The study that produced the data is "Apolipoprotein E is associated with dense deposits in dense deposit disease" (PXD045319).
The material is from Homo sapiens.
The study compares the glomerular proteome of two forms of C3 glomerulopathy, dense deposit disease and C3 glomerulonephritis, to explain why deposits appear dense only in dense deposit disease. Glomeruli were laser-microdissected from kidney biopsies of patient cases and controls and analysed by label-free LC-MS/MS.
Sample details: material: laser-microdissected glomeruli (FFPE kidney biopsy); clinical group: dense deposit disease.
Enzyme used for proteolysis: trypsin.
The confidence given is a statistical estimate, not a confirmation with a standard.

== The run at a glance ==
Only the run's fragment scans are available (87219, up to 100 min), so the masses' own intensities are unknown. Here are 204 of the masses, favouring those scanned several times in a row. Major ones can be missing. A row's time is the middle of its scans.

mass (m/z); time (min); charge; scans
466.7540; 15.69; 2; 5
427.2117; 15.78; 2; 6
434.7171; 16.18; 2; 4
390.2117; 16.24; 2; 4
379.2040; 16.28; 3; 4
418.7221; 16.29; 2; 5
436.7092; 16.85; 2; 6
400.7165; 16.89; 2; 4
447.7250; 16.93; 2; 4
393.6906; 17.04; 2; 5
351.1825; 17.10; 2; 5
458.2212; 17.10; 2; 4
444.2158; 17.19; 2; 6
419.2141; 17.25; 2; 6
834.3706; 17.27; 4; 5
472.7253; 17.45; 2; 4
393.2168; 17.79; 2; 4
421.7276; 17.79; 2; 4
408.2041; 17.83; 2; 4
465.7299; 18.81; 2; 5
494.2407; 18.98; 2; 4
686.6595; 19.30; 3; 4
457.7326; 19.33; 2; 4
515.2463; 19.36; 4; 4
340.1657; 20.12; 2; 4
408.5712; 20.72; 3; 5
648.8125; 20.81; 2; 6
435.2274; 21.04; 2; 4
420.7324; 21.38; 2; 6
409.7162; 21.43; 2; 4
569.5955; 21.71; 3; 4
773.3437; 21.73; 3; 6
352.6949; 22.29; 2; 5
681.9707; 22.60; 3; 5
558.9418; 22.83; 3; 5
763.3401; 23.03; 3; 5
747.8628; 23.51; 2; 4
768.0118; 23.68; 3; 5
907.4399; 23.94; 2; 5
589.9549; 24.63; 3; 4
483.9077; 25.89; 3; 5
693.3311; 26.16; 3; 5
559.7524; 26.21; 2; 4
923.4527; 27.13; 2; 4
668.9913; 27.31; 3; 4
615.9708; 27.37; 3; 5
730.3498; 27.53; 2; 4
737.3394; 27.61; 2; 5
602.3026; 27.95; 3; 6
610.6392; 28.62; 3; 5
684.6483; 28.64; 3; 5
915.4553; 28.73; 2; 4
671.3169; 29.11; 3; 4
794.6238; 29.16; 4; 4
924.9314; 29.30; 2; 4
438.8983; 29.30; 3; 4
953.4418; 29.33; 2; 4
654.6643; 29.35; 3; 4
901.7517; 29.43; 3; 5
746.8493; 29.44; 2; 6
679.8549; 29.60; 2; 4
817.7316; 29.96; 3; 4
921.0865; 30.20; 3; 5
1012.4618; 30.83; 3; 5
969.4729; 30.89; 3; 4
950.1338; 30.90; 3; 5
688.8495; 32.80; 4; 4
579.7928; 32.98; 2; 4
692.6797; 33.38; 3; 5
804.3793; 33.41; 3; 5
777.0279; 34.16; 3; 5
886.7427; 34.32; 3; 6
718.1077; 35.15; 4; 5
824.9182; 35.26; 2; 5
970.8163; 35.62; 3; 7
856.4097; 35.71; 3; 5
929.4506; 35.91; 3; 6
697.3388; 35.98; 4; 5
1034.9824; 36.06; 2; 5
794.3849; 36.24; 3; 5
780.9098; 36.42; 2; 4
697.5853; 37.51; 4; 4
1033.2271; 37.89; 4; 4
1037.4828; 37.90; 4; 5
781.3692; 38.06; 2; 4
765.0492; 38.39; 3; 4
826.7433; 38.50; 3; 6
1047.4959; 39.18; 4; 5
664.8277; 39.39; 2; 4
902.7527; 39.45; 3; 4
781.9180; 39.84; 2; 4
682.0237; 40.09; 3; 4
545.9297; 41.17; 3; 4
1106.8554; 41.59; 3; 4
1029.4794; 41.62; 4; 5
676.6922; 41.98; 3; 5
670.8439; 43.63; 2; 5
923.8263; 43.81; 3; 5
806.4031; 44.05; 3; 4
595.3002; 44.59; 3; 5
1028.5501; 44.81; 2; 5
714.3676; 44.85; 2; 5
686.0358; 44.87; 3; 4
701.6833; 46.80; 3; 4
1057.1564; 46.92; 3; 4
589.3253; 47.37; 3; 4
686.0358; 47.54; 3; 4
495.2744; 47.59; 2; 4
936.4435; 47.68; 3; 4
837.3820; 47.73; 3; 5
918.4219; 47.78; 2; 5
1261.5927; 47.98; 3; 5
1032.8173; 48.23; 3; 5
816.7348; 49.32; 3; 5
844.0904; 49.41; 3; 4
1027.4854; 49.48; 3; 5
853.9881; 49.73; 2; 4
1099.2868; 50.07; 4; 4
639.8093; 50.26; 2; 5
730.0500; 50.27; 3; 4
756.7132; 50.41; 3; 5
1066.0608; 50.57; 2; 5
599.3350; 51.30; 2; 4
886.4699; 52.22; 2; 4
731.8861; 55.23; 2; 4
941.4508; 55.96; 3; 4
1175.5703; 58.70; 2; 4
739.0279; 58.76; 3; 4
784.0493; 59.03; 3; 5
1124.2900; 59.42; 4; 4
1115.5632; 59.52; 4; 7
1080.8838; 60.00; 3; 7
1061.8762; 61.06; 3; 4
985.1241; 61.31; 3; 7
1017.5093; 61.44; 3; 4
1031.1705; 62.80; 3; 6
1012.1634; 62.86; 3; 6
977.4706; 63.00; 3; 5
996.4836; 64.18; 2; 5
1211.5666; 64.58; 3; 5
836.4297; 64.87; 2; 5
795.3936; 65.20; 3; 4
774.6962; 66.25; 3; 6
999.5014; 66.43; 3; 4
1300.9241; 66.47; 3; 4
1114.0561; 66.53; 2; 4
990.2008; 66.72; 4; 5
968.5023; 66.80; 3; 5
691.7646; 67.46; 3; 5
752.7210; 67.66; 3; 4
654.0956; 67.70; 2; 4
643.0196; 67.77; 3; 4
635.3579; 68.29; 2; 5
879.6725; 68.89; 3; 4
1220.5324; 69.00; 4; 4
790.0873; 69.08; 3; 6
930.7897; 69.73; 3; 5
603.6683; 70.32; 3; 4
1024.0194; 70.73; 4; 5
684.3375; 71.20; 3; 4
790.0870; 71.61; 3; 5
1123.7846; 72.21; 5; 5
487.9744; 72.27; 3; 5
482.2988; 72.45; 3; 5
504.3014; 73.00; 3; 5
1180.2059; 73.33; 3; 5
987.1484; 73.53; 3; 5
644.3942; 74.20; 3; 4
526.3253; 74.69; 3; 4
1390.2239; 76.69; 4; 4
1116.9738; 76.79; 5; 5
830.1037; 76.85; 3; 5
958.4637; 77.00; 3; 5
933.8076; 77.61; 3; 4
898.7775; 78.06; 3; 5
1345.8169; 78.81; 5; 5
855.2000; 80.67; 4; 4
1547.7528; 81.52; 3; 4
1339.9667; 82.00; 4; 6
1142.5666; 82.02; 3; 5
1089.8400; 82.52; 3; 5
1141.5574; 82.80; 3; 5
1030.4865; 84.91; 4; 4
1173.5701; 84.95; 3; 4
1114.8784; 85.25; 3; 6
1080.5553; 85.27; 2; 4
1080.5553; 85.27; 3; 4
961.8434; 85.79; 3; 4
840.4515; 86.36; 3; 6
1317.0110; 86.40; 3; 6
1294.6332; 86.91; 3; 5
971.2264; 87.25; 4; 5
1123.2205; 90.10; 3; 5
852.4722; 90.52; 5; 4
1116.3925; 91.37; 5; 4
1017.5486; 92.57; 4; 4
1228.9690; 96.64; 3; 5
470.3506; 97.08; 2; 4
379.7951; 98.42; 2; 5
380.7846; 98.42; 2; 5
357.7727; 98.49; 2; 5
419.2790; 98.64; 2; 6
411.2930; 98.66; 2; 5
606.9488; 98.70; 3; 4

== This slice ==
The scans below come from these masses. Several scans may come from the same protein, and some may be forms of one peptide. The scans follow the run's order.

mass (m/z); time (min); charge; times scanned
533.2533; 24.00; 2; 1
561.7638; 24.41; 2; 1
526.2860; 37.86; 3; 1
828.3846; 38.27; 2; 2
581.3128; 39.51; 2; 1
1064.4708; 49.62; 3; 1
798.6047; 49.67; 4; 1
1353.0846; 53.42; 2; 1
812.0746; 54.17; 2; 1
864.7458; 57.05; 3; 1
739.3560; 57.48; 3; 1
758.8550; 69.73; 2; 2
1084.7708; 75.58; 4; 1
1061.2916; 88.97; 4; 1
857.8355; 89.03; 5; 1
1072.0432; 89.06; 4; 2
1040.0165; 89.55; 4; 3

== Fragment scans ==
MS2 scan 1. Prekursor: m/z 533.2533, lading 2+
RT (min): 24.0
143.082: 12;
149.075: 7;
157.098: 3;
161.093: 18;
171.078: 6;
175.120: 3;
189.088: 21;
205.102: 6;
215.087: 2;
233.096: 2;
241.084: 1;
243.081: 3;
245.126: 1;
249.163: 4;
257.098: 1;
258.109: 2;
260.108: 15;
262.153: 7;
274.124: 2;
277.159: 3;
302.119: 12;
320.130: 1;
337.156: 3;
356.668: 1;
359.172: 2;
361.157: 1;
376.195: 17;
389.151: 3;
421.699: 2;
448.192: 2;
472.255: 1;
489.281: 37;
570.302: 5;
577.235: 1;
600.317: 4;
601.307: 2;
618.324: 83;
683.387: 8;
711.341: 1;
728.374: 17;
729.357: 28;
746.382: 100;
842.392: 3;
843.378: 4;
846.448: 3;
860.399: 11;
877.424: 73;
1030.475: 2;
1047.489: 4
Interpretation: STMQELNSR, probability 99%
From: Keratin, type I cytoskeletal 9 (KRT9, P35527) (or a close relative), a common contaminant
Fragment matches: y1 = 175.120, y2 = 262.153, y3 = 376.195, y4 = 489.281, y5 = 618.324, y6 = 746.382, y7 = 877.424, b2 = 189.088, b3 = 320.130, b4 = 448.192, b5 = 577.235, y2-NH3 = 245.126, y3-NH3 = 359.172, y4-NH3 = 472.255, y5-H2O = 600.317, y6-H2O = 728.374, y6-NH3 = 729.357, y7-NH3 = 860.399, b2-H2O = 171.078, b3-H2O = 302.119, a2 = 161.093, internal-TM-CO = 205.102, internal-TM-H2O = 215.087, internal-TM = 233.096, internal-QE = 258.109, internal-MQ = 260.108, internal-TMQ = 361.157, internal-MQE = 389.151

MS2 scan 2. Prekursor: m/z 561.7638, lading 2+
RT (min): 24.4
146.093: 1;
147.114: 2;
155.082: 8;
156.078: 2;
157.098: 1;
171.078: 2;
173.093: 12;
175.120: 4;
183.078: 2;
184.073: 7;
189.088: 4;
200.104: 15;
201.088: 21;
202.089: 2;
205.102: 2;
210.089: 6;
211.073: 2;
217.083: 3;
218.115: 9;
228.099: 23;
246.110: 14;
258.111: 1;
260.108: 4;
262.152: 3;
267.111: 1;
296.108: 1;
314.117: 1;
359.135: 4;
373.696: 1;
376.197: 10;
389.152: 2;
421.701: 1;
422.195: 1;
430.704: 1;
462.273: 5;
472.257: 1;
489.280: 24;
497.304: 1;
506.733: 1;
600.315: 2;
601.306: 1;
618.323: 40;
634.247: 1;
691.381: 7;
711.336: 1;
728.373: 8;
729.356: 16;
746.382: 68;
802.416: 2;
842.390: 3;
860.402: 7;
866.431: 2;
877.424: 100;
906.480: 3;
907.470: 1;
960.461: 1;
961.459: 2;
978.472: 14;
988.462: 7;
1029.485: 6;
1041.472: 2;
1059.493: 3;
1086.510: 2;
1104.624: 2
Relative to scan 1, the neutral mass is about 57.02 Da heavier. The peaks in common include that scan's y1, y2, y3, y4, y5, y6 and y7. Shifted by that mass: scan 1's b2 to 246.110, b5 to 634.247.
Interpretation: (cam)-STMQELNSR, probability 85%
From: Keratin, type I cytoskeletal 9 (KRT9, P35527) (or a close relative), a common contaminant
Fragment matches: y1 = 175.120, y2 = 262.152, y3 = 376.197, y4 = 489.280, y5 = 618.323, y6 = 746.382, y6^2 = 373.696, y7 = 877.424, y8 = 978.472, b2 = 246.110, b5 = 634.247, y4-NH3 = 472.257, y5-H2O = 600.315, y6-H2O = 728.373, y6-NH3 = 729.356, y7-NH3 = 860.402, y7-NH3^2 = 430.704, y8-H2O = 960.461, b2-H2O = 228.099, a2 = 218.115, internal-QE = 258.111, internal-MQ = 260.108, internal-MQE = 389.152

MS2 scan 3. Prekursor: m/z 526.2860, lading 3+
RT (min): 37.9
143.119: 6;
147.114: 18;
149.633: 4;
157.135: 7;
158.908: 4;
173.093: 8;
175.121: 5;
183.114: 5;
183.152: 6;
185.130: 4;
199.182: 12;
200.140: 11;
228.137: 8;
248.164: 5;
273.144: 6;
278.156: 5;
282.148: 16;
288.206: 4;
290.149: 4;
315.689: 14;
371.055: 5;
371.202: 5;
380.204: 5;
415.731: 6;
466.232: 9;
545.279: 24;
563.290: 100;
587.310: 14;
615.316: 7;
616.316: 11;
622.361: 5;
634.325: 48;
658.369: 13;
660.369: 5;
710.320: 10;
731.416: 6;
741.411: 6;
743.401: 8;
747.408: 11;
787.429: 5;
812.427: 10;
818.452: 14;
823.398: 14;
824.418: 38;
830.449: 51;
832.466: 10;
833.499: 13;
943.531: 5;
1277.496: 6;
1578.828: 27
Interpretation: MQK(me)E(me)ITALAPSTMK, probability 85%
From: Actin, cytoplasmic 2 (ACTG1, P63261) (or a close relative)
Fragment matches: y1 = 147.114, y2 = 278.156, y4 = 466.232, y5 = 563.290, y5^2 = 282.148, y6 = 634.325, y7 = 747.408, y8 = 818.452, b4 = 545.279, b4^2 = 273.144, b5 = 658.369, b6^2 = 380.204, b7 = 830.449, b7^2 = 415.731, b8 = 943.531, y6-H2O = 616.316, b6-H2O = 741.411, b6-H2O^2 = 371.202, b7-H2O = 812.427, internal-AL-CO = 157.135, internal-TA = 173.093, internal-AL = 185.130

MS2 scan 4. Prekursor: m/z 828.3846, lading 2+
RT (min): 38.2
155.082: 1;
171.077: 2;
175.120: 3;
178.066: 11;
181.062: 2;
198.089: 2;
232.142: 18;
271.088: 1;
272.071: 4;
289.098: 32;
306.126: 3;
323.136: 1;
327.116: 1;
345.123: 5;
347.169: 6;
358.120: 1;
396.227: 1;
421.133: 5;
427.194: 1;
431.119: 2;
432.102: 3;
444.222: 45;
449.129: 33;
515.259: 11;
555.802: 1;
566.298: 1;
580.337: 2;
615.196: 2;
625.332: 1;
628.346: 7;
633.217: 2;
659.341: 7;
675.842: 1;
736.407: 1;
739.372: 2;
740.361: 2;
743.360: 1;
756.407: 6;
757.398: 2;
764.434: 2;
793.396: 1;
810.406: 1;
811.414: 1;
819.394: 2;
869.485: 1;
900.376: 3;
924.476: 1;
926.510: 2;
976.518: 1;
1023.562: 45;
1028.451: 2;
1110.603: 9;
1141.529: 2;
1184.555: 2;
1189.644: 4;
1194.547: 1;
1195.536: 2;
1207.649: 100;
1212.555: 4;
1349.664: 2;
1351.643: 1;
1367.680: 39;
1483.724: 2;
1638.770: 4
Interpretation: C(cam)QC(cam)PSPGLQLAPDGR, probability 99%
From: Nephronectin (NPNT, Q6UXI9)
Fragment matches: y1 = 175.120, y2 = 232.142, y3 = 347.169, y4 = 444.222, y5 = 515.259, y6 = 628.346, y7 = 756.407, y8 = 869.485, y9 = 926.510, y10 = 1023.562, y11 = 1110.603, y11^2 = 555.802, y12 = 1207.649, y13 = 1367.680, b2 = 289.098, b3 = 449.129, b5 = 633.217, b8 = 900.376, b10 = 1141.529, b11 = 1212.555, y4-NH3 = 427.194, y7-NH3 = 739.372, y12-H2O = 1189.644, y13-H2O = 1349.664, b2-H2O = 271.088, b2-NH3 = 272.071, b3-H2O = 431.119, b3-NH3 = 432.102, b11-H2O = 1194.547, b11-NH3 = 1195.536, a3 = 421.133, a11 = 1184.555, internal-PG = 155.082, internal-C(cam)PS-H2O = 327.116, internal-C(cam)PS = 345.123, internal-PGLQ = 396.227

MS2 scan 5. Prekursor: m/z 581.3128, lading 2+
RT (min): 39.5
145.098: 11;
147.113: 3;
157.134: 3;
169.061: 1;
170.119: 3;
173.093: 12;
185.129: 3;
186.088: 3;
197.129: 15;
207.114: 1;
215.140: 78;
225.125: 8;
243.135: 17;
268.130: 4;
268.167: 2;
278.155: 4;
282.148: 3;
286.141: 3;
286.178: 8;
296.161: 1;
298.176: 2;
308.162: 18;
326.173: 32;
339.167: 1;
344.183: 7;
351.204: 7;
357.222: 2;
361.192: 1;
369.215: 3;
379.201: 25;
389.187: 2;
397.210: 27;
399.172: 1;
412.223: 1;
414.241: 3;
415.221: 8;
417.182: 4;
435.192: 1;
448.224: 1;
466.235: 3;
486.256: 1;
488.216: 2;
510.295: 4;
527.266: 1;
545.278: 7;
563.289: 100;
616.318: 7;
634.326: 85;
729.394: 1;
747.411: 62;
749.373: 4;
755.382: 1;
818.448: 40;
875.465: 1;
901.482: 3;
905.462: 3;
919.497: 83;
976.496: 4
Relative to scan 3, this peptide measures about 415.23 Da lighter. Recurring here: scan 3's y1, y2, y4, y5, y5^2, y6, y7 and y8. Shifted by that mass: scan 3's b7 to 415.221 (b4 here).
Interpretation: EITALAPSTMK, probability 99%
From: Actin, cytoplasmic 2 (ACTG1, P63261) (or a close relative)
Fragment matches: y1 = 147.113, y2 = 278.155, y3 = 379.201, y4 = 466.235, y5 = 563.289, y5^2 = 282.148, y6 = 634.326, y7 = 747.411, y8 = 818.448, y9 = 919.497, b2 = 243.135, b3 = 344.183, b4 = 415.221, y3-H2O = 361.192, y4-H2O = 448.224, y5-H2O = 545.278, y6-H2O = 616.318, y7-H2O = 729.394, y9-H2O = 901.482, b2-H2O = 225.125, b3-H2O = 326.173, b4-H2O = 397.210, b5-H2O = 510.295, a2 = 215.140, internal-TA-CO = 145.098, internal-AL-CO = 157.134, internal-TA = 173.093, internal-AL = 185.129, internal-PST-H2O = 268.130, internal-ITA-H2O = 268.167, internal-PST = 286.141, internal-ITA = 286.178, internal-LAPS = 369.215, internal-PSTM = 417.182

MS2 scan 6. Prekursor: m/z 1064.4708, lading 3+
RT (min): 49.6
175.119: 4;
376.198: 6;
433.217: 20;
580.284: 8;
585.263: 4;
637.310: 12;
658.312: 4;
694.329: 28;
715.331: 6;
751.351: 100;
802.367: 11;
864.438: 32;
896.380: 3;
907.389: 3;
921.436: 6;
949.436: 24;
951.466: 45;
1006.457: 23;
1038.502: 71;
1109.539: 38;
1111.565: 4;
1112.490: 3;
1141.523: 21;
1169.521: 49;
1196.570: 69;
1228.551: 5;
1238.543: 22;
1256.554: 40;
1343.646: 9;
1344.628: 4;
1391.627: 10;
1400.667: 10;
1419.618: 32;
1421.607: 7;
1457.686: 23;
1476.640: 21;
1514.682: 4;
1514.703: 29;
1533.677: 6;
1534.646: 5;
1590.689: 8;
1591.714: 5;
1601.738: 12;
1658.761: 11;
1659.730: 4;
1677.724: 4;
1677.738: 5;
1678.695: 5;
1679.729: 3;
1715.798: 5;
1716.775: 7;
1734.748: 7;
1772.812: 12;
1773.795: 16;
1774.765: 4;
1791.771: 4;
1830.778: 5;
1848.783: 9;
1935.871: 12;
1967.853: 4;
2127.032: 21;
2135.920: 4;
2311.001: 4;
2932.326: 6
Interpretation: VC(cam)GR(me)GGGGSFGYSYGGGSGGGFSASSLGGGFGGGSR, probability 80%
From: Keratin, type I cytoskeletal 9 (KRT9, P35527) (or a close relative), a common contaminant, if the peptide is right
Fragment matches: y1 = 175.119, y4 = 376.198, y5 = 433.217, y6 = 580.284, y7 = 637.310, y8 = 694.329, y9 = 751.351, y10 = 864.438, y11 = 951.466, y12 = 1038.502, y13 = 1109.539, y14 = 1196.570, y15 = 1343.646, y16 = 1400.667, y17 = 1457.686, y18 = 1514.703, y19 = 1601.738, y20 = 1658.761, y21 = 1715.798, y22 = 1772.812, y23 = 1935.871, y34 = 2932.326, b7 = 658.312, b8 = 715.331, b9 = 802.367, b10 = 949.436, b11 = 1006.457, b12 = 1169.521, b12^2 = 585.263, b13 = 1256.554, b14 = 1419.618, b15 = 1476.640, b16 = 1533.677, b17 = 1590.689, b18 = 1677.724, b19 = 1734.748, b20 = 1791.771, b20^2 = 896.380, b21 = 1848.783, b13-H2O = 1238.543, b21-H2O = 1830.778, b24-H2O = 2135.920, a10 = 921.436, a12 = 1141.523, a14 = 1391.627

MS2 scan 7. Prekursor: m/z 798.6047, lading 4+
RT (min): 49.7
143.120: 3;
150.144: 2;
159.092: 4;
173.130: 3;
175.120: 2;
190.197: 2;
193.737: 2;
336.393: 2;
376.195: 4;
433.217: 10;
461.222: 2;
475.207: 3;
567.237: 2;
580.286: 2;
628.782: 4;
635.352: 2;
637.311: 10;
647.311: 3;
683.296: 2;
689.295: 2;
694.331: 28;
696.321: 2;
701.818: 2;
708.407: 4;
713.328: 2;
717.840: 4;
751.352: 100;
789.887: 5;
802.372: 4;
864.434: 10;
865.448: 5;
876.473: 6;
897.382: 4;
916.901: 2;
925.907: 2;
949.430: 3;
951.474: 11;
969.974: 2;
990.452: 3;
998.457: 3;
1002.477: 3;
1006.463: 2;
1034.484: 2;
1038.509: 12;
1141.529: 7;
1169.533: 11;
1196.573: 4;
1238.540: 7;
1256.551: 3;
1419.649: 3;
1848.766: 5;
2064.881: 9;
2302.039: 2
Interpretation: VC(cam)GR(me)GGGGSFGYSYGGGSGGGFSASSLGGGFGGGSR, probability 35%
From: Keratin, type I cytoskeletal 9 (KRT9, P35527) (or a close relative), a common contaminant, if the peptide is right
Fragment matches: y1 = 175.120, y4 = 376.195, y5 = 433.217, y6 = 580.286, y7 = 637.311, y8 = 694.331, y9 = 751.352, y10 = 864.434, y11 = 951.474, y12 = 1038.509, y14 = 1196.573, b9 = 802.372, b10 = 949.430, b11 = 1006.463, b12 = 1169.533, b13 = 1256.551, b13^2 = 628.782, b21 = 1848.766, b13-H2O = 1238.540, b23-H2O = 2064.881, a12 = 1141.529

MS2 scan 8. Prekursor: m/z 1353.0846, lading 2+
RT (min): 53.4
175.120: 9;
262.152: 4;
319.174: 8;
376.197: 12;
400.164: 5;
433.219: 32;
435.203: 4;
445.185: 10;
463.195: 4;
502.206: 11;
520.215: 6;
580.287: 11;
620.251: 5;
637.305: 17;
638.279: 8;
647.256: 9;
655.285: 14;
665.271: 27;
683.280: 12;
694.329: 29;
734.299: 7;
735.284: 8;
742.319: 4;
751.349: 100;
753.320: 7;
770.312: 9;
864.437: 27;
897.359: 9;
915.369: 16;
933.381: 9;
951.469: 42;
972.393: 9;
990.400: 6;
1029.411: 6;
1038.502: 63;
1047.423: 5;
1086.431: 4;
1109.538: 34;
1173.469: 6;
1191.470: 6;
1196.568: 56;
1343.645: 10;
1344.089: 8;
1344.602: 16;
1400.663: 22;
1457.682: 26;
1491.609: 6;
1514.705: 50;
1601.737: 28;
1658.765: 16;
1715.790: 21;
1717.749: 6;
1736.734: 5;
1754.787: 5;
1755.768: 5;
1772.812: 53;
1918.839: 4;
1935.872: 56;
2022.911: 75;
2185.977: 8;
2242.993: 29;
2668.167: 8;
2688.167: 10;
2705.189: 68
Interpretation: GGGGSFGYSYGGGSGGGFSASSLGGGFGGGSR, probability 99%
From: Keratin, type I cytoskeletal 9 (KRT9, P35527) (or a close relative), a common contaminant
Fragment matches: y1 = 175.120, y2 = 262.152, y3 = 319.174, y4 = 376.197, y5 = 433.219, y6 = 580.287, y7 = 637.305, y8 = 694.329, y9 = 751.349, y10 = 864.437, y11 = 951.469, y12 = 1038.502, y13 = 1109.538, y14 = 1196.568, y15 = 1343.645, y16 = 1400.663, y17 = 1457.682, y18 = 1514.705, y19 = 1601.737, y20 = 1658.765, y21 = 1715.790, y22 = 1772.812, y23 = 1935.872, y24 = 2022.911, y25 = 2185.977, y26 = 2242.993, b6 = 463.195, b7 = 520.215, b8 = 683.280, b9 = 770.312, b10 = 933.381, b11 = 990.400, b12 = 1047.423, b14 = 1191.470, y22-H2O = 1754.787, y22-NH3 = 1755.768, y23-NH3 = 1918.839, b6-H2O = 445.185, b7-H2O = 502.206, b8-H2O = 665.271, b10-H2O = 915.369, b11-H2O = 972.393, b12-H2O = 1029.411, b13-H2O = 1086.431, b14-H2O = 1173.469, b18-H2O = 1491.609, a6 = 435.203, a8 = 655.285, a9 = 742.319, prec-H2O^2 = 1344.089, prec = 2705.189, prec-H2O^2 iso1 = 1344.602

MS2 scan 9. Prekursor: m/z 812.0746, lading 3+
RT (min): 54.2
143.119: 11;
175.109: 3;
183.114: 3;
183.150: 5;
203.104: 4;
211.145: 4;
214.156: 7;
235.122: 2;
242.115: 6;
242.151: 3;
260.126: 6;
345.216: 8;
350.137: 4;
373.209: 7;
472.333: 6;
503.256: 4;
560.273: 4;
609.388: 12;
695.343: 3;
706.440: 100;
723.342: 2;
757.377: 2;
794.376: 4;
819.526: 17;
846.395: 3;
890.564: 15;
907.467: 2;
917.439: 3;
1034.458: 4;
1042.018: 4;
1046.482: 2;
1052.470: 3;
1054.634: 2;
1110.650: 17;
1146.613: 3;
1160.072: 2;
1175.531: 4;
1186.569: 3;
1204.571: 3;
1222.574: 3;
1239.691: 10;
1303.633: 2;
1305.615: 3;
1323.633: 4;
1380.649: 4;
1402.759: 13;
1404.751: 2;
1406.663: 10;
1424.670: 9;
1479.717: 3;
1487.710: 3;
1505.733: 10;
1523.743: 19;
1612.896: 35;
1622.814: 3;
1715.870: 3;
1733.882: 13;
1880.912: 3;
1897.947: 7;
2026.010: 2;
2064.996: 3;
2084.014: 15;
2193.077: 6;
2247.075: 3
Interpretation: (cam)-LASYLDKVQALEEANNDLENK, probability 40%
From: Keratin, type I cytoskeletal 9 (KRT9, P35527) (or a close relative), a common contaminant, if the peptide is right
Fragment matches: y7 = 846.395, y8 = 917.439, y9 = 1046.482, y10 = 1175.531, y13 = 1487.710, y19 = 2193.077, b2 = 242.151, b10 = 1146.613, y20-NH3 = 2247.075, a1 = 143.119, a2 = 214.156

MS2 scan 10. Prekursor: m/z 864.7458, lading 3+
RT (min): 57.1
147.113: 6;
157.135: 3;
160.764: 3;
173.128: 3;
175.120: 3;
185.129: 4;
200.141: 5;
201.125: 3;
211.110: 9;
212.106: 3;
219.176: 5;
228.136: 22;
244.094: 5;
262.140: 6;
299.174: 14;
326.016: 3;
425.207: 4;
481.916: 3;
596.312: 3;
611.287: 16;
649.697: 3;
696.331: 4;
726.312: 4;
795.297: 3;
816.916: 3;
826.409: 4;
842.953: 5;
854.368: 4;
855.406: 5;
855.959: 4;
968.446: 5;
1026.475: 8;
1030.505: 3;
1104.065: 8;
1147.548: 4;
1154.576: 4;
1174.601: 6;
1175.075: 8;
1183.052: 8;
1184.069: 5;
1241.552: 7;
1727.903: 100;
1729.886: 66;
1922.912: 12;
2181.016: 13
Interpretation: VQALEEANNDLENK(cam)IQDWYDK, probability 50% or VQALEEANNDLE(cam)NKIQDWYDK, probability 15% or VQALEEANND(cam)LENKIQDWYDK, probability 5%
Too few site-determining ions to place the modification firmly.
From: Keratin, type I cytoskeletal 9 (KRT9, P35527) (or a close relative), a common contaminant, if the peptide is right
Fragment matches, taking the likeliest candidate: y1 = 147.113, y2 = 262.140, y3 = 425.207, y4 = 611.287, y5 = 726.312, y6 = 854.368, y15 = 1922.912, y16^2 = 1026.475, y17 = 2181.016, y18^2 = 1147.548, y19^2 = 1183.052, b2 = 228.136, b3 = 299.174, b8 = 855.406, b2-NH3 = 211.110, a2 = 200.141

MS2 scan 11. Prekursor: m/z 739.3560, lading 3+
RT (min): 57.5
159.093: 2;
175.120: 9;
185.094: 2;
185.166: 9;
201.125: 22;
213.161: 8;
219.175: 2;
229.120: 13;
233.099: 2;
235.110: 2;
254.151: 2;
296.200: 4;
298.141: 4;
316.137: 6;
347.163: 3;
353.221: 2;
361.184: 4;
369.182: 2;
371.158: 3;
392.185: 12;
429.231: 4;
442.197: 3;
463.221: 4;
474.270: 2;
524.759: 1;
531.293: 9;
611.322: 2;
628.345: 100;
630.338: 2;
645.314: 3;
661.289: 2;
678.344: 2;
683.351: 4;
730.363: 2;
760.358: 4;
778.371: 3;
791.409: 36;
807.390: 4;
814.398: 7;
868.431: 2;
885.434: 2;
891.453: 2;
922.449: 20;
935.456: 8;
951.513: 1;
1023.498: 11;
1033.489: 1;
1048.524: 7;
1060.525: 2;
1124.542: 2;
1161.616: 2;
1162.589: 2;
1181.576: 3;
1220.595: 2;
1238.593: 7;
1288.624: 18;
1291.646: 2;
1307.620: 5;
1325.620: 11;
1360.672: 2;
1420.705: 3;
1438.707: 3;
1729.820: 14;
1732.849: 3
Interpretation: DLYAN(deam)TVLSGGTTMYPGIADR, probability 95%
From: Actin, cytoplasmic 2 (ACTG1, P63261) (or a close relative)
Fragment matches: y1 = 175.120, y3 = 361.184, y4 = 474.270, y5 = 531.293, y6 = 628.345, y7 = 791.409, y8 = 922.449, y9 = 1023.498, y10 = 1124.542, y11 = 1181.576, y12 = 1238.593, y13 = 1325.620, y14 = 1438.707, b2 = 229.120, b3 = 392.185, b4 = 463.221, b7 = 778.371, b8 = 891.453, y6-NH3 = 611.322, y12-H2O = 1220.595, y13-H2O = 1307.620, y14-H2O = 1420.705, y17-H2O^2 = 868.431, b6-H2O = 661.289, b7-H2O = 760.358, a2 = 201.125, internal-VL-CO = 185.166, internal-VL = 213.161, internal-TM = 233.099, internal-YA = 235.110

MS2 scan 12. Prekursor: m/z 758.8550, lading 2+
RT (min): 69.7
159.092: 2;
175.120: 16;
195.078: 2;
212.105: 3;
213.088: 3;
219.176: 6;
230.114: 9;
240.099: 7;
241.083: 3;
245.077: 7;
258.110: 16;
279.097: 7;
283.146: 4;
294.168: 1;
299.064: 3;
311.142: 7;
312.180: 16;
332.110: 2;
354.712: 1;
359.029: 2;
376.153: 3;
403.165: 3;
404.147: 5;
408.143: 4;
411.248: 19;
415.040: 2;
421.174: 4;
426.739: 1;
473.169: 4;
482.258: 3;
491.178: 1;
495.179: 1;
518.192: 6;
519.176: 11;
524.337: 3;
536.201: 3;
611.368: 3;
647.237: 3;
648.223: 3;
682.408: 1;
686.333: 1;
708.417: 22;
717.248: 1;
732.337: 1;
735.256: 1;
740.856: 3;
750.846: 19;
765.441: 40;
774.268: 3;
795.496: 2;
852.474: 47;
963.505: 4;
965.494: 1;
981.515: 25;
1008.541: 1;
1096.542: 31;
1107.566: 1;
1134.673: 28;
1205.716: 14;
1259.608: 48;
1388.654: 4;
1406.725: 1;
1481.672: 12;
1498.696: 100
Interpretation: QEYDESGPSIVHR, probability 99%
From: Actin, cytoplasmic 2 (ACTG1, P63261) (or a close relative)
Fragment matches: y1 = 175.120, y2 = 312.180, y3 = 411.248, y4 = 524.337, y5 = 611.368, y6 = 708.417, y6^2 = 354.712, y7 = 765.441, y8 = 852.474, y8^2 = 426.739, y9 = 981.515, y10 = 1096.542, y11 = 1259.608, y12 = 1388.654, b2 = 258.110, b3 = 421.174, b4 = 536.201, y2-H2O = 294.168, y9-H2O = 963.505, y9-H2O^2 = 482.258, b2-H2O = 240.099, b2-NH3 = 241.083, b3-H2O = 403.165, b3-NH3 = 404.147, b4-H2O = 518.192, b4-NH3 = 519.176, b5-H2O = 647.237, b5-NH3 = 648.223, b6-NH3 = 735.256, a2 = 230.114, internal-DE = 245.077, internal-YD = 279.097, internal-DES = 332.110, internal-EYD = 408.143

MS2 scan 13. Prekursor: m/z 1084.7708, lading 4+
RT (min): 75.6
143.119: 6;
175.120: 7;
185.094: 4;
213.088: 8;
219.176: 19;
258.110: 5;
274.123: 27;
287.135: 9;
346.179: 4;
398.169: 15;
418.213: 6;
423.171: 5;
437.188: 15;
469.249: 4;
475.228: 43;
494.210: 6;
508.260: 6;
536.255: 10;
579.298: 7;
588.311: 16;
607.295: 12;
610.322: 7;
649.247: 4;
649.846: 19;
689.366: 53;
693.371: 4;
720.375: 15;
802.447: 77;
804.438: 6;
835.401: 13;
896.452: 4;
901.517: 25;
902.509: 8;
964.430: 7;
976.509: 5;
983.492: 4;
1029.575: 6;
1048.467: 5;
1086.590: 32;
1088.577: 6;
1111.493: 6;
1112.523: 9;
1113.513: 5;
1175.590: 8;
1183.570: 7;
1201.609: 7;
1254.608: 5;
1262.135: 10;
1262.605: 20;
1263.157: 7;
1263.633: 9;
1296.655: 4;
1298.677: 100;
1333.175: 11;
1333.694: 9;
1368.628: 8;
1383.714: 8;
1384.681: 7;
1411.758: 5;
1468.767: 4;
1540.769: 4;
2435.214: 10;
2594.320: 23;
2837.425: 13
Interpretation: LC(cam)YVALDFEQEMATAASSSSLEK(me)SYELPDGQVITIGNER, probability 60% or LC(cam)YVALDFEQEMATAASSSSLE(me)KSYELPDGQVITIGNER, probability 15% or LC(cam)YVALDFEQEMATAASSSSLEKSYE(me)LPDGQVITIGNER, probability 15%
Too few site-determining ions to place the modification firmly.
From: Actin, cytoplasmic 2 (ACTG1, P63261) (or a close relative)
Fragment matches, taking the likeliest candidate: y1 = 175.120, y3 = 418.213, y4 = 475.228, y5 = 588.311, y6 = 689.366, y7 = 802.447, y8 = 901.517, y9 = 1029.575, y10 = 1086.590, y11 = 1201.609, y12 = 1298.677, y12^2 = 649.846, y13 = 1411.758, y23^2 = 1262.135, y24 = 2594.320, y25^2 = 1333.175, y26^2 = 1383.714, y27 = 2837.425, b2 = 274.123, b3 = 437.188, b4 = 536.255, b5 = 607.295, b6 = 720.375, b7 = 835.401, b11 = 1368.628, y2-NH3 = 287.135, y29-NH3^2 = 1540.769, a4 = 508.260, a5 = 579.298, internal-PD-CO = 185.094, internal-PD = 213.088, internal-EQ = 258.110, internal-PDGQ = 398.169, internal-C(cam)YV = 423.171, internal-C(cam)YVA = 494.210, internal-PDGQVI = 610.322

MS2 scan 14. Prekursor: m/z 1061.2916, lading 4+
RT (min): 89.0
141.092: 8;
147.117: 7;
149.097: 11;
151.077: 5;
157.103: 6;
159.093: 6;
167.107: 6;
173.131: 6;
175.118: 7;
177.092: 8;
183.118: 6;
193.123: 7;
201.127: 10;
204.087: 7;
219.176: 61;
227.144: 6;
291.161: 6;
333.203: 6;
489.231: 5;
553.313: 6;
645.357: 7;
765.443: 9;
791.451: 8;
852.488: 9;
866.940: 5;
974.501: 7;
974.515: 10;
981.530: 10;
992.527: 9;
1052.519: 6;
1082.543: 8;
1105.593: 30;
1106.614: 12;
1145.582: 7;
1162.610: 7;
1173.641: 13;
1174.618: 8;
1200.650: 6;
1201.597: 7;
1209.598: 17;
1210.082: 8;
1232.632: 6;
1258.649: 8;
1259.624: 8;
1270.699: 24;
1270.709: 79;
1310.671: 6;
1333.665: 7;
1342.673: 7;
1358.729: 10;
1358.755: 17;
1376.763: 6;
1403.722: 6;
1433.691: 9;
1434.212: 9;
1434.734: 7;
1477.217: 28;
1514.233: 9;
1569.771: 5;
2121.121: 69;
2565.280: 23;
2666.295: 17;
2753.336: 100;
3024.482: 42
Interpretation: K(me)YSVWIGGSILASLSTFQQMWISKQEYDESGPSIVHR, probability 35%
From: Actin, cytoplasmic 2 (ACTG1, P63261) (or a close relative), if the peptide is right
Fragment matches: y1 = 175.118, y7 = 765.443, y8 = 852.488, y9 = 981.530, y11 = 1259.624, y20^2 = 1209.598, y21 = 2565.280, y22 = 2666.295, y22^2 = 1333.665, y23 = 2753.336, y24^2 = 1433.691, y25^2 = 1477.217, y26 = 3024.482, b6 = 791.451, b9 = 992.527, b10 = 1105.593, b10^2 = 553.313, b12^2 = 645.357, b13 = 1376.763, b9-H2O = 974.515, b13-H2O = 1358.755, immonium W = 159.093

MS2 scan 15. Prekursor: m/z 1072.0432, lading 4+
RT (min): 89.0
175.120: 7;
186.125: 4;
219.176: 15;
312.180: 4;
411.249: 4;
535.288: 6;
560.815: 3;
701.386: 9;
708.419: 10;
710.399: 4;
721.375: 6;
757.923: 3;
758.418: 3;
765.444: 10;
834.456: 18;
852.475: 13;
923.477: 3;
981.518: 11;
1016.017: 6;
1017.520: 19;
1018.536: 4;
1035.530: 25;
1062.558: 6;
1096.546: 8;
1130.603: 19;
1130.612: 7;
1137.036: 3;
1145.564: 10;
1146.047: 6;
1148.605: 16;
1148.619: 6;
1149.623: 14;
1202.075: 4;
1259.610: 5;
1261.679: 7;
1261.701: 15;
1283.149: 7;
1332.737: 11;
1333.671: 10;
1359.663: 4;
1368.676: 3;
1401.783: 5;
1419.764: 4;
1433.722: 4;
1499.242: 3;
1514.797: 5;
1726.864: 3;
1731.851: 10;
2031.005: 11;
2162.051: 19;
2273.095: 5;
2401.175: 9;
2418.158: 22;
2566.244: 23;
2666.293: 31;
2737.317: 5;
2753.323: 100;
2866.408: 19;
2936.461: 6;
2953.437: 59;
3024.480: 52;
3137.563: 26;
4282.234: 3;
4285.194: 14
Against scan 12, this peptide measures about 2768.45 Da heavier. The peaks in common include scan 12's y2, y3, y6, y7, y8, y9, y10 and y11.
Interpretation: (cam)-KYSVWIGGSILASLSTFQQMWISKQEYDESGPSIVHR, probability 80% or K(cam)YSVWIGGSILASLSTFQQMWISKQEYDESGPSIVHR, probability 10%
Too few site-determining ions to place the modification firmly.
From: Actin, cytoplasmic 2 (ACTG1, P63261) (or a close relative)
Fragment matches, taking the likeliest candidate: y1 = 175.120, y2 = 312.180, y3 = 411.249, y6 = 708.419, y7 = 765.444, y8 = 852.475, y9 = 981.518, y10 = 1096.546, y11 = 1259.610, y15 = 1731.851, y17 = 2031.005, y17^2 = 1016.017, y18 = 2162.051, y19^2 = 1145.564, y20 = 2418.158, y22 = 2666.293, y23 = 2753.323, y24 = 2866.408, y25 = 2953.437, y26 = 3024.480, y27 = 3137.563, b1 = 186.125, b4 = 535.288, b5 = 721.375, b6 = 834.456, b9 = 1035.530, b10 = 1148.605, b11 = 1261.701, b12 = 1332.737, b13 = 1419.764, b19^2 = 1062.558, y19-NH3 = 2273.095, y19-NH3^2 = 1137.036, b9-H2O = 1017.520, b10-H2O = 1130.603, b13-H2O^2 = 701.386, b14-H2O^2 = 757.923, b14-NH3^2 = 758.418, prec = 4285.194

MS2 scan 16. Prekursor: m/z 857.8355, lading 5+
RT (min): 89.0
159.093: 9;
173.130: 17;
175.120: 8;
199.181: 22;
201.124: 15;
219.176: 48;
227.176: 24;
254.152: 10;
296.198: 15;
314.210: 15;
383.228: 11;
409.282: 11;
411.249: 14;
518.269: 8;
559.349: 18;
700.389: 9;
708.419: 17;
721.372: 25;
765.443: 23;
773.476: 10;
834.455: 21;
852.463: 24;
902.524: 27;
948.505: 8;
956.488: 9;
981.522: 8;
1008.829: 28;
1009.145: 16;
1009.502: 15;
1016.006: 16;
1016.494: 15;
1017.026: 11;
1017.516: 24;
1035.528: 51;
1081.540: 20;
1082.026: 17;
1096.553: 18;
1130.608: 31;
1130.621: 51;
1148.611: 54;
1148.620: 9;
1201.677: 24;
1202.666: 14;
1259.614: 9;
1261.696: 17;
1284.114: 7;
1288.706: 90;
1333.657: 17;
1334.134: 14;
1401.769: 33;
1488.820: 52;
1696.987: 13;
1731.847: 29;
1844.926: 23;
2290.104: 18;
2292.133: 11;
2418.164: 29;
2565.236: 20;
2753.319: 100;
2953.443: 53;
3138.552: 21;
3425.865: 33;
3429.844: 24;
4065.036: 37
Against scan 12, the neutral mass is about 2768.45 Da heavier. Shared peaks include that scan's y1, y3, y6, y7, y8, y9, y10 and y11.
Interpretation: (cam)-KYSVWIGGSILASLSTFQQMWISKQEYDESGPSIVHR, probability 60% or K(cam)YSVWIGGSILASLSTFQQMWISKQEYDESGPSIVHR, probability 10%
Too few site-determining ions to place the modification firmly.
From: Actin, cytoplasmic 2 (ACTG1, P63261) (or a close relative), if the peptide is right
Fragment matches, taking the likeliest candidate: y1 = 175.120, y3 = 411.249, y6 = 708.419, y7 = 765.443, y7^2 = 383.228, y8 = 852.463, y9 = 981.522, y10 = 1096.553, y11 = 1259.614, y15 = 1731.847, y16 = 1844.926, y17^2 = 1016.006, y18^2 = 1081.540, y19 = 2290.104, y20 = 2418.164, y21 = 2565.236, y22^2 = 1333.657, y23 = 2753.319, y25 = 2953.443, y26^3 = 1008.829, b5 = 721.372, b6 = 834.455, b8 = 948.505, b9 = 1035.528, b9^2 = 518.269, b10 = 1148.611, b11 = 1261.696, y4-NH3^2 = 254.152, b9-H2O = 1017.516, b10-H2O = 1130.608, b13-H2O = 1401.769, internal-SI-CO = 173.130, internal-IL-CO = 199.181, internal-SI = 201.124, internal-IL = 227.176, internal-SIL-H2O = 296.198, internal-SIL = 314.210, immonium W = 159.093

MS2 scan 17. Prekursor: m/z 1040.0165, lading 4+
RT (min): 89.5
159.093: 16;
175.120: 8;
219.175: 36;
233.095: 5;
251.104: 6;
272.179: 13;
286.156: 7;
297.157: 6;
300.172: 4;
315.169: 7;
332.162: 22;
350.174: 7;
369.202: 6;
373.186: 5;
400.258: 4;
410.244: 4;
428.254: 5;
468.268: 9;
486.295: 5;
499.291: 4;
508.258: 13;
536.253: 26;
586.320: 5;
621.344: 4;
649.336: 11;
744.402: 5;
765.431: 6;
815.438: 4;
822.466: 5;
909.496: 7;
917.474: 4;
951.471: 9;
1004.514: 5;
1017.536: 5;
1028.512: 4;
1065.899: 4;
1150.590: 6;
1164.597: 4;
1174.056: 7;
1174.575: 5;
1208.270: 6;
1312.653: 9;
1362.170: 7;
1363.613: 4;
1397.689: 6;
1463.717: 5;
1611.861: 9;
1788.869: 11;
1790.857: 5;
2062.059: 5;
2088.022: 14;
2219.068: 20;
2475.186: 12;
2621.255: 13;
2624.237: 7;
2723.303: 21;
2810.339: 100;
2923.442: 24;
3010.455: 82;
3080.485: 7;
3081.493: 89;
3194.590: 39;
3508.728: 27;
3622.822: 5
Interpretation: YSVWIGGSILASLSTFQQMWISKQEYDESGPSIVH(cam)R, probability 90%
From: Actin, cytoplasmic 2 (ACTG1, P63261) (or a close relative)
Fragment matches: y1 = 175.120, y2 = 369.202, y3 = 468.268, y6 = 765.431, y7 = 822.466, y8 = 909.496, y15 = 1788.869, y16^2 = 951.471, y17 = 2088.022, y18 = 2219.068, y19^2 = 1174.056, y20 = 2475.186, y22 = 2723.303, y22^2 = 1362.170, y23 = 2810.339, y24 = 2923.442, y25 = 3010.455, y26 = 3081.493, y27 = 3194.590, y31 = 3508.728, b2 = 251.104, b3 = 350.174, b4 = 536.253, b5 = 649.336, b2-H2O = 233.095, b3-H2O = 332.162, a4 = 508.258, a5 = 621.344, internal-WI-CO = 272.179, internal-VW = 286.156, internal-WI = 300.172, internal-IGGS = 315.169, immonium W = 159.093

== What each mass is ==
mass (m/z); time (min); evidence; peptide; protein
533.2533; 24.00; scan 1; STMQELNSR; KRT9 (or a close relative), a contaminant
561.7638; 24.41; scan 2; (cam)-STMQELNSR; KRT9 (or a close relative), a contaminant
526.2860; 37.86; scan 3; MQK(me)E(me)ITALAPSTMK; ACTG1 (or a close relative)
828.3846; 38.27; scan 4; C(cam)QC(cam)PSPGLQLAPDGR; NPNT
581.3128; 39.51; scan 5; EITALAPSTMK; ACTG1 (or a close relative)
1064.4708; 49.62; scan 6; VC(cam)GR(me)GGGGSFGYSYGGGSGGGFSASSLGGGFGGGSR (uncertain); KRT9 (or a close relative), a contaminant, if the peptide is right
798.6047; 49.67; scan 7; VC(cam)GR(me)GGGGSFGYSYGGGSGGGFSASSLGGGFGGGSR (only a guess); KRT9 (or a close relative), a contaminant, if the peptide is right
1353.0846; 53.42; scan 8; GGGGSFGYSYGGGSGGGFSASSLGGGFGGGSR; KRT9 (or a close relative), a contaminant
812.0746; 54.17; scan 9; (cam)-LASYLDKVQALEEANNDLENK (only a guess); KRT9 (or a close relative), a contaminant, if the peptide is right
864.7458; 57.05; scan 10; VQALEEANNDLENK(cam)IQDWYDK (uncertain); KRT9 (or a close relative), a contaminant, if the peptide is right
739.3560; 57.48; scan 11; DLYAN(deam)TVLSGGTTMYPGIADR; ACTG1 (or a close relative)
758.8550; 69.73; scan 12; QEYDESGPSIVHR; ACTG1 (or a close relative)
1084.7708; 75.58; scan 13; LC(cam)YVALDFEQEMATAASSSSLEK(me)SYELPDGQVITIGNER (site uncertain); ACTG1 (or a close relative)
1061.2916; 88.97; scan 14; K(me)YSVWIGGSILASLSTFQQMWISKQEYDESGPSIVHR (only a guess); ACTG1 (or a close relative), if the peptide is right
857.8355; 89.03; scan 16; (cam)-KYSVWIGGSILASLSTFQQMWISKQEYDESGPSIVHR (uncertain); ACTG1 (or a close relative), if the peptide is right
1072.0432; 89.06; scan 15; (cam)-KYSVWIGGSILASLSTFQQMWISKQEYDESGPSIVHR (site uncertain); ACTG1 (or a close relative)
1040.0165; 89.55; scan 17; YSVWIGGSILASLSTFQQMWISKQEYDESGPSIVH(cam)R; ACTG1 (or a close relative)

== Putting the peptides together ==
- Scans 1, 2 and 8: 2 peptides of Keratin, type I cytoskeletal 9 (KRT9, P35527), a common contaminant. These scans cover residues 64-95 and 155-163 of its 623 residues. Scans 6, 7, 9 and 10 may belong here too.
- Scans 3, 5, 11, 12, 13, 15 and 17: 7 peptides of Actin, cytoplasmic 2 (ACTG1, P63261). These scans cover residues 216-254, 292-326 and 336-372 of its 375 residues. Each could also come from a close relative. Scans 14 and 16 may belong here too.